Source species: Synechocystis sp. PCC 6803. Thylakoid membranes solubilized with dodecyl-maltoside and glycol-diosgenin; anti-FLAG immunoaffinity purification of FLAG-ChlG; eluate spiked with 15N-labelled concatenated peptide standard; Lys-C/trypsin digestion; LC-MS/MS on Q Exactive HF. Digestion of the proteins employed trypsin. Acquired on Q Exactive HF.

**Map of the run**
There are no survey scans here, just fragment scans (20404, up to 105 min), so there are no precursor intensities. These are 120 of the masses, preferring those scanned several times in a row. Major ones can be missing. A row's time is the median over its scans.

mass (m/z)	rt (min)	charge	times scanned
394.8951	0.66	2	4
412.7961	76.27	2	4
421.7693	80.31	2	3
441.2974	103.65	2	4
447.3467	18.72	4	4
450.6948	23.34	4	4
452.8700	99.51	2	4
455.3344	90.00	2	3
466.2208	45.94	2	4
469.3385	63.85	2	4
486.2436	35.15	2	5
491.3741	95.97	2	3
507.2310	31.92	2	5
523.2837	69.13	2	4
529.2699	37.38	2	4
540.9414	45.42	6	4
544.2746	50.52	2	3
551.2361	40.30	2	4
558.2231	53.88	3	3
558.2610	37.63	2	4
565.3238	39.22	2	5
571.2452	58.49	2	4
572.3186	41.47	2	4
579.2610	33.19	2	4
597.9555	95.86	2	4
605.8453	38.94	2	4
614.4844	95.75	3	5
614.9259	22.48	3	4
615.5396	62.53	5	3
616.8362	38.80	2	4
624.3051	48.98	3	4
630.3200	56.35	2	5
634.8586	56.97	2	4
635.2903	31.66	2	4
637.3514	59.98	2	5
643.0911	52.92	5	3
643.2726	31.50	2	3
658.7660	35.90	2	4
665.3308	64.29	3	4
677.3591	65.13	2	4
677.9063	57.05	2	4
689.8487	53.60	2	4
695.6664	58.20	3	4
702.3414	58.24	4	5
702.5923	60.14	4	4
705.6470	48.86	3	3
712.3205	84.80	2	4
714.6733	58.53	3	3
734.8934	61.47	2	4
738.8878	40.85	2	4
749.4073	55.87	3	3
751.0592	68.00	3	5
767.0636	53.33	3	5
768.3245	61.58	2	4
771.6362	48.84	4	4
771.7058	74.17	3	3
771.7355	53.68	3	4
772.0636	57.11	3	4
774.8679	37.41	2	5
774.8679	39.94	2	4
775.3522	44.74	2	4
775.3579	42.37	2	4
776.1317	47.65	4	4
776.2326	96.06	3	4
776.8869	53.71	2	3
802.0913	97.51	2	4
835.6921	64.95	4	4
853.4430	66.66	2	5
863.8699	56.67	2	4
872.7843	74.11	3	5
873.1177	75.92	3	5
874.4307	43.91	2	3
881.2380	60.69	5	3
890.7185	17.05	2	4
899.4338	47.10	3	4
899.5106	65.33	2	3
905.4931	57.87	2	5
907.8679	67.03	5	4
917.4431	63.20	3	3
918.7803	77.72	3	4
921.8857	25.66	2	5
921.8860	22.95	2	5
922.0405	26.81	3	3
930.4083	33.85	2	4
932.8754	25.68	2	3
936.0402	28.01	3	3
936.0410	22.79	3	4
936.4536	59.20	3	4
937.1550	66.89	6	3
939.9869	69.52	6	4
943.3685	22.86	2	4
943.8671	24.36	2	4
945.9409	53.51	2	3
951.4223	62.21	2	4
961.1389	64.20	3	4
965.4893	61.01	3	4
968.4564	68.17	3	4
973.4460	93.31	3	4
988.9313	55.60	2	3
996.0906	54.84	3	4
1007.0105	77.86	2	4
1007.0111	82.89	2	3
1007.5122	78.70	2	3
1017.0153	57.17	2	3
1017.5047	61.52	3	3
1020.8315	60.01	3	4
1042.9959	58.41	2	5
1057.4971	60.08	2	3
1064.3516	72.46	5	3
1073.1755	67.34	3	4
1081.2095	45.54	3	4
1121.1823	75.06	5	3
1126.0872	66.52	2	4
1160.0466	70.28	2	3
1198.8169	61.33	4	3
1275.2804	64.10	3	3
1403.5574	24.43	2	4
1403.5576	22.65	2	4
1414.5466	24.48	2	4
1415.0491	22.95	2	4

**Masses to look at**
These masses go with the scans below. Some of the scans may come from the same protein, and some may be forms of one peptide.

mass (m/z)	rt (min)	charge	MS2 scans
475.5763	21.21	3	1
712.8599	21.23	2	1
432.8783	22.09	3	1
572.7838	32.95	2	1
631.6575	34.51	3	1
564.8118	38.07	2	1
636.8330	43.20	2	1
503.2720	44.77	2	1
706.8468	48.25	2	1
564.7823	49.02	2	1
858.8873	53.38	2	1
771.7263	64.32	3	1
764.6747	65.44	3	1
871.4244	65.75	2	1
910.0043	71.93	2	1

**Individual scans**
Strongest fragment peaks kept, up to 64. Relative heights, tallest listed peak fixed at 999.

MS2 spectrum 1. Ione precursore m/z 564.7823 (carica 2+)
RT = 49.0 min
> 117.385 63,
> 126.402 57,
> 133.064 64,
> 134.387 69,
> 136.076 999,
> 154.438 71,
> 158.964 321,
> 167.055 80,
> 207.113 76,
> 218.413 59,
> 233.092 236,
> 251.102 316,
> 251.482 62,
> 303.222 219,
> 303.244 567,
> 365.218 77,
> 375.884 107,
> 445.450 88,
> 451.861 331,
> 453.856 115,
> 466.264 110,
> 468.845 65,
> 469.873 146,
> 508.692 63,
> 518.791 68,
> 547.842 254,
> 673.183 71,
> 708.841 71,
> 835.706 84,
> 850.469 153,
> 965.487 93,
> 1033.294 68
Top candidate: YDGDLVTAFK [90%]
Source protein: Sll0735 protein (sll0735, P74630)
Peaks accounted for: {"365.218": "y3 +AFK", "466.264": "y4 +T", "850.469": "y8", "965.487": "y9 +D", "251.102": "a2", "136.076": "Y immonium"}

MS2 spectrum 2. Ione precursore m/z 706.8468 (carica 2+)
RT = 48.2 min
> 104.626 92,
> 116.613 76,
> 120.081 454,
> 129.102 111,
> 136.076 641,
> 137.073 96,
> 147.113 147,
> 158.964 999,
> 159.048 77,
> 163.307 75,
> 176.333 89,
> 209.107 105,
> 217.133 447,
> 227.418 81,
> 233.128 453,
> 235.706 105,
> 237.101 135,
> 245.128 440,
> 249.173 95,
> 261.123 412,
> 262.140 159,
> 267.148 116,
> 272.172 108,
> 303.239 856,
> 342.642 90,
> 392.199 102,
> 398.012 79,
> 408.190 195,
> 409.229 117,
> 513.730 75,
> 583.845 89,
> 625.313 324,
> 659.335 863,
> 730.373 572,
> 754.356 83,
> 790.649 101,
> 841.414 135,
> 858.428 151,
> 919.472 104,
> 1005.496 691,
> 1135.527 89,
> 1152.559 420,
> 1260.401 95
Top candidate: YPFFQAPQTADK [99%]
Source protein: S-layer protein (sll1951, P73817)
Peaks accounted for: {"147.113": "y1 +K", "262.140": "y2 +D", "659.335": "y6", "730.373": "y7 +A", "858.428": "y8 +Q", "1005.496": "y9 +F", "1152.559": "y10 +F", "625.313": "y11++ +P", "261.123": "b2 +YP", "408.190": "b3 +F", "754.356": "b6 +FQA", "129.102": "y1-H2O", "233.128": "a2", "217.133": "internal PF-CO", "245.128": "internal PF", "392.199": "internal PFF", "120.081": "F immonium", "136.076": "Y immonium"}

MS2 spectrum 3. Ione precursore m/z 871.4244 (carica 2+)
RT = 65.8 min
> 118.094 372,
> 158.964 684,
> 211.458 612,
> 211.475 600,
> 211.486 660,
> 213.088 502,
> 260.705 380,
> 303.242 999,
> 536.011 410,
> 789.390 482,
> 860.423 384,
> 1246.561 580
Top candidate: GLPDLEEQAGEWLER [60%]; or another sequence or form [40%]
Source protein: Uncharacterized RNA methyltransferase sll1967 (sll1967, P73374), if the peptide is right
Peaks accounted for: {"789.390": "y6", "860.423": "y7 +A", "1246.561": "y10 +EEQ"}

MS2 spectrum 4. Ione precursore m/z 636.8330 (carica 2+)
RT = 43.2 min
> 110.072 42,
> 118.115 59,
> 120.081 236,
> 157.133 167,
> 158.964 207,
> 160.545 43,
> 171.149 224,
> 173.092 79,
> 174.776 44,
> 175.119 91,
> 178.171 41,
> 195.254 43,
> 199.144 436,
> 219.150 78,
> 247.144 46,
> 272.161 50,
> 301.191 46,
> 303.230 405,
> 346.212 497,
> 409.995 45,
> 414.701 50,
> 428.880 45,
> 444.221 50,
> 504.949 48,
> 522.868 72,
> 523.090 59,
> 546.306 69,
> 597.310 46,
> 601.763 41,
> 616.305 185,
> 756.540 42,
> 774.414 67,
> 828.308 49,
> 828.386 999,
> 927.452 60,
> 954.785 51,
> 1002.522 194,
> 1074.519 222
Top candidate: VVFVPDTAPGDR [99%]
Source protein: Uncharacterized RNA methyltransferase sll1967 (sll1967, P73374)
Peaks accounted for: {"175.119": "y1 +R", "444.221": "y4 +PGD", "616.305": "y6 +TA", "828.386": "y8 +PD", "414.701": "y8++", "927.452": "y9 +V", "1074.519": "y10 +F", "199.144": "b2 +VV", "346.212": "b3 +F", "171.149": "a2", "173.092": "internal TA", "219.150": "internal VF-CO", "247.144": "internal VF", "120.081": "F immonium"}

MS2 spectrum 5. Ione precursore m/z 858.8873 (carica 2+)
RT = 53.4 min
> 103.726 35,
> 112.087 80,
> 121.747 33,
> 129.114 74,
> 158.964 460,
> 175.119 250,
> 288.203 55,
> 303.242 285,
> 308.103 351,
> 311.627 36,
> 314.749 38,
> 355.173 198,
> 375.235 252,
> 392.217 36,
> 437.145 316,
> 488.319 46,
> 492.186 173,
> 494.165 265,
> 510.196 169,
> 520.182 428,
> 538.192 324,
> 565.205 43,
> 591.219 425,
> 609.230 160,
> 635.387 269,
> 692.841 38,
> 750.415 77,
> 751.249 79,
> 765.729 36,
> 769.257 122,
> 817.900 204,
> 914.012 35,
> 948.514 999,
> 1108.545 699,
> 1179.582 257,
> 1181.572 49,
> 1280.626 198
Top candidate: RC[Trioxidation]ETAC[Carbamidomethyl]PTDFLSIR [85%]; or another sequence or form [15%]
Source protein: Photosystem I iron-sulfur center (psaC, P32422)
Peaks accounted for: {"175.119": "y1 +R", "288.203": "y2 +I", "375.235": "y3 +S", "488.319": "y4 +L", "635.387": "y5 +F", "750.415": "y6 +D", "948.514": "y8 +PT", "1108.545": "y9 +C[Carbamidomethyl]", "1179.582": "y10 +A", "1280.626": "y11 +T", "308.103": "b2 +RC[Trioxidation]", "437.145": "b3 +E", "538.192": "b4 +T", "609.230": "b5 +A", "769.257": "b6 +C[Carbamidomethyl]", "520.182": "b4-H2O", "591.219": "b5-H2O", "751.249": "b6-H2O", "129.114": "a1", "510.196": "a4", "112.087": "R-NH3 immonium"}

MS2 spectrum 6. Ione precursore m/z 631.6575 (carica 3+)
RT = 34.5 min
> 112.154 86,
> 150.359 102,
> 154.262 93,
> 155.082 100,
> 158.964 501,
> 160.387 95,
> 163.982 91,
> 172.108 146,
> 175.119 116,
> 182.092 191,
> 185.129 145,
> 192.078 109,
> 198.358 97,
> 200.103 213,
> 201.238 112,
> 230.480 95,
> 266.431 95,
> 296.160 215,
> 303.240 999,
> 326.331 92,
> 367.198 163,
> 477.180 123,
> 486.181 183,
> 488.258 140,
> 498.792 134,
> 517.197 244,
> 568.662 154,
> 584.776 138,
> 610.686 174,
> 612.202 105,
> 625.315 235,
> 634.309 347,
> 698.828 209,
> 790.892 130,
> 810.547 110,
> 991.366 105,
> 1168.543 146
Top candidate: QAIAIEVNQDSVHQGQR [99%]
Source protein: Uncharacterized RNA methyltransferase sll1967 (sll1967, P73374)
Peaks accounted for: {"175.119": "y1 +R", "488.258": "y4 +QGQ", "625.315": "y5 +H", "1168.543": "y10", "584.776": "y10++", "634.309": "y11++ +V", "698.828": "y12++ +E", "790.892": "y14++ +AI", "200.103": "b2 +QA", "182.092": "b2-H2O", "296.160": "b3-NH3", "367.198": "b4-NH3", "172.108": "a2"}

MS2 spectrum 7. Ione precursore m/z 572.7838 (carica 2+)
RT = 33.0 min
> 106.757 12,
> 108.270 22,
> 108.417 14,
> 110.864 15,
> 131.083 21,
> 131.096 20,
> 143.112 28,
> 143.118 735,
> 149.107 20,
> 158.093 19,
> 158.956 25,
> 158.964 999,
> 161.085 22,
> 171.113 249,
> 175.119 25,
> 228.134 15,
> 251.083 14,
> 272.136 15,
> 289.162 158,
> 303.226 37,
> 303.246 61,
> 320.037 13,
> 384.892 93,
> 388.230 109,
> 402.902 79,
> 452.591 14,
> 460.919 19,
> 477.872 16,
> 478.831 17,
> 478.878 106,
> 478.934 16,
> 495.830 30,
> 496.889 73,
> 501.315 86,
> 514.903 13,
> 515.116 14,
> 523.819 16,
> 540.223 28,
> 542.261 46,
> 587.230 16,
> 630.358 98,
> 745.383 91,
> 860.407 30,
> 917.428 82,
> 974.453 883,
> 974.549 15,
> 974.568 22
Top candidate: AVGGDDELVGGR [99%]
Source protein: S-layer protein (sll1951, P73817)
Peaks accounted for: {"175.119": "y1 +R", "289.162": "y3 +GG", "388.230": "y4 +V", "501.315": "y5 +L", "630.358": "y6 +E", "745.383": "y7 +D", "860.407": "y8 +D", "917.428": "y9 +G", "974.453": "y10 +G", "171.113": "b2 +AV", "228.134": "b3 +G", "158.093": "y1-NH3", "272.136": "y3-NH3", "143.118": "a2"}

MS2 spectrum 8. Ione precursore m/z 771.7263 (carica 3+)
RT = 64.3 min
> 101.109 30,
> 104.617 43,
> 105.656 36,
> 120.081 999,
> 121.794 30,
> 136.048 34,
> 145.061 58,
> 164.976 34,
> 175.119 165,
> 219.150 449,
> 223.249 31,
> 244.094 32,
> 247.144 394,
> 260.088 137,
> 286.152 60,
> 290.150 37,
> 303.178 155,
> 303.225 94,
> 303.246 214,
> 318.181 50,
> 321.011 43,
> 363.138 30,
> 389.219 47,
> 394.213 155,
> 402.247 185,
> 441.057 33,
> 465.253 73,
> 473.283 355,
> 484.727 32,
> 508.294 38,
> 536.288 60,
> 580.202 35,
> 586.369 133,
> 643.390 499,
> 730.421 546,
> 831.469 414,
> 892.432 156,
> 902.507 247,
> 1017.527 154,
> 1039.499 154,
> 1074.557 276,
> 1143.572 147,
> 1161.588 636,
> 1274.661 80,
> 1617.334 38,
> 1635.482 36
Top candidate: FVFAAGANNFLSGDATSGLAVQR [99%]
Source protein: S-layer protein (sll1951, P73817)
Peaks accounted for: {"175.119": "y1 +R", "303.178": "y2 +Q", "402.247": "y3 +V", "473.283": "y4 +A", "586.369": "y5 +L", "643.390": "y6 +G", "730.421": "y7 +S", "831.469": "y8 +T", "902.507": "y9 +A", "1017.527": "y10 +D", "1074.557": "y11 +G", "1161.588": "y12 +S", "1274.661": "y13 +L", "247.144": "b2 +FV", "394.213": "b3 +F", "465.253": "b4 +A", "536.288": "b5 +A", "892.432": "b9", "1039.499": "b10 +F", "286.152": "y2-NH3", "1143.572": "y12-H2O", "219.150": "a2", "508.294": "a5", "145.061": "internal SG", "244.094": "internal GDA", "260.088": "internal SGD", "290.150": "internal FAA", "318.181": "internal VFA", "389.219": "internal VFAA", "120.081": "F immonium"}

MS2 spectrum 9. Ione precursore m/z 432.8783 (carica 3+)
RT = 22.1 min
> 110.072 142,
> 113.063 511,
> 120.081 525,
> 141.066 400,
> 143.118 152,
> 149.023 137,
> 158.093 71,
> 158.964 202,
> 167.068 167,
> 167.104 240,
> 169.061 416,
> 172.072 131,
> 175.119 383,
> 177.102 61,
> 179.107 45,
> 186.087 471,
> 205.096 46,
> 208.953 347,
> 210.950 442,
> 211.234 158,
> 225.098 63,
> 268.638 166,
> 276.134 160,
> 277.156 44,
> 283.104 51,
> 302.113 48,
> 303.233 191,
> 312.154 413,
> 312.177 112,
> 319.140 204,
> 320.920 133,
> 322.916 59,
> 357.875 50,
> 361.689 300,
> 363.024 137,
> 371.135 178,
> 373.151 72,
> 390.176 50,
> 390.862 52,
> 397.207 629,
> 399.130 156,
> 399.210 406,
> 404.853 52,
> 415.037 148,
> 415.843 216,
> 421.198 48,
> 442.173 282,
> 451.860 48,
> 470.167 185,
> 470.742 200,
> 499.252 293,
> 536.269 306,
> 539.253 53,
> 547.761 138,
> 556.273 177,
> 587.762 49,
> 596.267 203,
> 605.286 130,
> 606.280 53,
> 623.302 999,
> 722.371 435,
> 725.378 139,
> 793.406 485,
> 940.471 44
Top candidate: ANNGFAVSHSHR [99%]
Source protein: Large ribosomal subunit protein bL28 (rpmB, P72851)
Peaks accounted for: {"175.119": "y1 +R", "312.177": "y2 +H", "399.210": "y3 +S", "536.269": "y4 +H", "268.638": "y4++", "623.302": "y5 +S", "312.154": "y5++", "722.371": "y6 +V", "361.689": "y6++", "793.406": "y7 +A", "397.207": "y7++", "940.471": "y8 +F", "470.742": "y8++", "499.252": "y9++ +G", "556.273": "y10++ +N", "186.087": "b2 +AN", "605.286": "y5-H2O", "606.280": "y5-NH3", "547.761": "y10-NH3++", "169.061": "b2-NH3", "283.104": "b3-NH3", "158.093": "a2", "172.072": "internal NG", "177.102": "internal GF-CO", "205.096": "internal GF", "225.098": "internal SH", "276.134": "internal GFA", "319.140": "internal NGF", "390.176": "internal NGFA", "110.072": "H immonium", "120.081": "F immonium"}

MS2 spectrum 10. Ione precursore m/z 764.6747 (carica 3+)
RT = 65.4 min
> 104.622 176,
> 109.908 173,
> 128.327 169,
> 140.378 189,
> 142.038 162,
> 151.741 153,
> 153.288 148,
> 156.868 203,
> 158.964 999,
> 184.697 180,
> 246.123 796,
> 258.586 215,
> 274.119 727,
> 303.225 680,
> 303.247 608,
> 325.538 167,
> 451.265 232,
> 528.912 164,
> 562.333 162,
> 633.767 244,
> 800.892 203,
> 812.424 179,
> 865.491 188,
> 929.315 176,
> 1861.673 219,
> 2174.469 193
Top candidate: SWFDQDTFEM[Oxidation]THLADYLR as its M+1 isotope [50%]; or another sequence or form [50%]
Source protein: Sll0735 protein (sll0735, P74630), if the peptide is right
Peaks accounted for: {"451.265": "y3 +YLR", "274.119": "b2 +SW", "246.123": "a2"}

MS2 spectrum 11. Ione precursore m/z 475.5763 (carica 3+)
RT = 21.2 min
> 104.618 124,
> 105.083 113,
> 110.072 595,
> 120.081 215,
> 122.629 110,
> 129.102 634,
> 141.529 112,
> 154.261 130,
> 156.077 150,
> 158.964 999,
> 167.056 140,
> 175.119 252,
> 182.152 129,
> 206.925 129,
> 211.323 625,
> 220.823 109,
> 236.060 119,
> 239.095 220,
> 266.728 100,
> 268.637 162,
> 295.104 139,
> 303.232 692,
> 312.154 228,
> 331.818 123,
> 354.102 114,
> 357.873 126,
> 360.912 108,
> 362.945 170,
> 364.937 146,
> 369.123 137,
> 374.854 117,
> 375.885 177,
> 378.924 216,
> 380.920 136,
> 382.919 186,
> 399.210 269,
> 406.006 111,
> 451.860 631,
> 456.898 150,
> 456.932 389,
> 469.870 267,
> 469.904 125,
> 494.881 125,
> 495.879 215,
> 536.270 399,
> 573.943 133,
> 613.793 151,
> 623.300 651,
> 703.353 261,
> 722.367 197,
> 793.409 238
Relative to scan 9, this peptide measures about 128.09 Da heavier. Recurring here: scan 9's y1, y3, y4, y4++, y5, y5++, y6 and y7.
Top candidate: KANNGFAVSHSHR [99%]
Source protein: Large ribosomal subunit protein bL28 (rpmB, P72851)
Peaks accounted for: {"175.119": "y1 +R", "399.210": "y3 +SH", "536.270": "y4 +H", "268.637": "y4++", "623.300": "y5 +S", "312.154": "y5++", "722.367": "y6 +V", "793.409": "y7 +A", "703.353": "b7", "469.904": "precursor-NH3+++", "110.072": "H immonium", "120.081": "F immonium"}

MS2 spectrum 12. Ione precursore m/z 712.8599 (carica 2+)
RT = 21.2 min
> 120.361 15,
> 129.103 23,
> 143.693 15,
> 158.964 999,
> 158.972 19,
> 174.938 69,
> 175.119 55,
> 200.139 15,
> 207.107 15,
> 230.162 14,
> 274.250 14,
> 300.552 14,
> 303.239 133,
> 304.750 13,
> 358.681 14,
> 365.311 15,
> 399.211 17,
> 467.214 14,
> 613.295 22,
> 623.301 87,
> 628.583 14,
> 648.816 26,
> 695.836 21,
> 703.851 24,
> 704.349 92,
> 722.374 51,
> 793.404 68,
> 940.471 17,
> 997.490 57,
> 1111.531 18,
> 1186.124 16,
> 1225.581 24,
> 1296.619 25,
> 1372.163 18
Same neutral mass as scan 11, in a different charge state and at about the same time. Recurring here: scan 11's y1, y3, y5, y6 and y7.
Top candidate: KANNGFAVSHSHR [99%]
Source protein: Large ribosomal subunit protein bL28 (rpmB, P72851)
Peaks accounted for: {"175.119": "y1 +R", "399.211": "y3 +SH", "623.301": "y5 +SH", "722.374": "y6 +V", "793.404": "y7 +A", "940.471": "y8 +F", "997.490": "y9 +G", "1111.531": "y10 +N", "1225.581": "y11 +N", "613.295": "y11++", "1296.619": "y12 +A", "648.816": "y12++", "200.139": "b2 +KA", "703.851": "precursor-H2O++", "704.349": "precursor-NH3++"}

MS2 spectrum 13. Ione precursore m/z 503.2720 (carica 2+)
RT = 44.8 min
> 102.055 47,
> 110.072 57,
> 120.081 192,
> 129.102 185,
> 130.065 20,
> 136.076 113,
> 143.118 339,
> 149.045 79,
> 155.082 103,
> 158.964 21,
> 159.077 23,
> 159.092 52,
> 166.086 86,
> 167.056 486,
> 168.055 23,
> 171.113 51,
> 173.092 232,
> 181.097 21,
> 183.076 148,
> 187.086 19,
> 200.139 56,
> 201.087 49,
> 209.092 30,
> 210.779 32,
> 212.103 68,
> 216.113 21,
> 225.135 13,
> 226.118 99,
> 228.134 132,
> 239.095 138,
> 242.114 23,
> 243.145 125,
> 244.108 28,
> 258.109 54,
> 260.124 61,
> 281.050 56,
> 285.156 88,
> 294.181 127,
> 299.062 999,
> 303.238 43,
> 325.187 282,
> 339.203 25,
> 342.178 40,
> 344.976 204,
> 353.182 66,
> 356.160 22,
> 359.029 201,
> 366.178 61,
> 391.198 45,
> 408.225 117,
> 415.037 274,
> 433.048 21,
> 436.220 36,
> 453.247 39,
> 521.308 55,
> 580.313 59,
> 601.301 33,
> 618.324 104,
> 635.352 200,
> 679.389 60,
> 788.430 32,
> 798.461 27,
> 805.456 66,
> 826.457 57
Top candidate: EAGINLNKF [99%]
Source protein: Large ribosomal subunit protein bL28 (rpmB, P72851)
Peaks accounted for: {"166.086": "y1 +F", "294.181": "y2 +K", "408.225": "y3 +N", "521.308": "y4 +L", "635.352": "y5 +N", "805.456": "y7 +GI", "201.087": "b2 +EA", "258.109": "b3 +G", "391.198": "y3-NH3", "618.324": "y5-NH3", "788.430": "y7-NH3", "183.076": "b2-H2O", "353.182": "b4-H2O", "580.313": "b6-H2O", "102.055": "a1", "173.092": "a2", "285.156": "internal GIN", "342.178": "internal NLN", "120.081": "F immonium"}

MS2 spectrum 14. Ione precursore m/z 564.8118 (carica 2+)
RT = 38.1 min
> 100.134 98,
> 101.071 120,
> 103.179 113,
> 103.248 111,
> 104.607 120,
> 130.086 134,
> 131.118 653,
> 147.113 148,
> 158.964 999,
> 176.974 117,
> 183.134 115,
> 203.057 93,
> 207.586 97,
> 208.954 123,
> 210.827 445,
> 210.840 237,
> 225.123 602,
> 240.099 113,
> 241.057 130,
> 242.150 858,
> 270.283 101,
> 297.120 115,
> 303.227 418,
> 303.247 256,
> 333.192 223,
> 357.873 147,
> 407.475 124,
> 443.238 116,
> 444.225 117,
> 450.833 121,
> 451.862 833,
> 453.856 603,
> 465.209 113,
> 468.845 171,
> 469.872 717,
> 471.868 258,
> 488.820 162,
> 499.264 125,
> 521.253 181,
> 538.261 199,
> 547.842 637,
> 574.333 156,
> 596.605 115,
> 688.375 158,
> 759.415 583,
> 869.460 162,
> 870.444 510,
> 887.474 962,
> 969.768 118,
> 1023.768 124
Top candidate: LQQANLQWK [99%]
Source protein: Large ribosomal subunit protein bL28 (rpmB, P72851)
Peaks accounted for: {"147.113": "y1 +K", "333.192": "y2 +W", "574.333": "y4 +LQ", "688.375": "y5 +N", "759.415": "y6 +A", "887.474": "y7 +Q", "242.150": "b2 +LQ", "130.086": "y1-NH3", "443.238": "y3-H2O", "444.225": "y3-NH3", "870.444": "y7-NH3", "225.123": "b2-NH3", "538.261": "b5-NH3", "101.071": "Q immonium"}

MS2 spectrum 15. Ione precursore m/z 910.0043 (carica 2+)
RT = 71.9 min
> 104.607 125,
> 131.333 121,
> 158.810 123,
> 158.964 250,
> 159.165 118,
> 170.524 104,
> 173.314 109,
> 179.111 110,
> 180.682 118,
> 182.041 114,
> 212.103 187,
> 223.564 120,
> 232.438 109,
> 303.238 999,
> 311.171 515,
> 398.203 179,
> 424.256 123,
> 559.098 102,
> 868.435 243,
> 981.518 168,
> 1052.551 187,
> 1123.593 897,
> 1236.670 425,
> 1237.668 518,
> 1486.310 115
Top candidate: ALSPNVIAALQIMYTGR as its M+1 isotope [90%]
Source protein: S-layer protein (sll1951, P73817)
Peaks accounted for: {"868.435": "y7", "981.518": "y8 +L", "1052.551": "y9 +A", "1123.593": "y10 +A", "1236.670": "y11 +I", "311.171": "internal PNV", "398.203": "internal SPNV", "424.256": "internal PNVI", "1237.668": "y11 13C"}

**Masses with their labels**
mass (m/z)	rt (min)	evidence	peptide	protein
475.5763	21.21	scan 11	KANNGFAVSHSHR	rpmB
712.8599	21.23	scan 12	KANNGFAVSHSHR	rpmB
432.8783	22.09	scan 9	ANNGFAVSHSHR	rpmB
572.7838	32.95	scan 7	AVGGDDELVGGR	sll1951
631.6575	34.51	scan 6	QAIAIEVNQDSVHQGQR	sll1967
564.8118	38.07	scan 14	LQQANLQWK	rpmB
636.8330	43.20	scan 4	VVFVPDTAPGDR	sll1967
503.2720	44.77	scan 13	EAGINLNKF	rpmB
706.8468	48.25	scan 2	YPFFQAPQTADK	sll1951
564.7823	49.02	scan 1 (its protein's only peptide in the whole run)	YDGDLVTAFK	Sll0735 protein (P74630) (rests on one peptide)
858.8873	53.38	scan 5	RC[Trioxidation]ETAC[Carbamidomethyl]PTDFLSIR	psaC
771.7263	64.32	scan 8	FVFAAGANNFLSGDATSGLAVQR	sll1951
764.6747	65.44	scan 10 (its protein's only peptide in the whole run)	SWFDQDTFEM[Oxidation]THLADYLR as its M+1 isotope (only a guess)	Sll0735 protein (P74630), if the peptide is right (rests on one peptide)
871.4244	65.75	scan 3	GLPDLEEQAGEWLER (uncertain)	sll1967, if the peptide is right
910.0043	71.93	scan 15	ALSPNVIAALQIMYTGR as its M+1 isotope	sll1951

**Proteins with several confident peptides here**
- Scans 2, 7, 8 and 15: 4 peptides of S-layer protein (sll1951, P73817). These scans cover residues 2-18, 54-65, 1532-1543 and 1606-1628 of its 1741 residues.
- Scans 4 and 6: 2 peptides of Uncharacterized RNA methyltransferase sll1967 (sll1967, P73374). These scans cover residues 40-51 and 340-356 of its 463 residues. Scan 3 may belong here too.
- Scans 9, 11, 12, 13 and 14: 4 peptides of Large ribosomal subunit protein bL28 (rpmB, P72851). These scans cover residues 11-23, 28-36 and 70-78 of its 78 residues.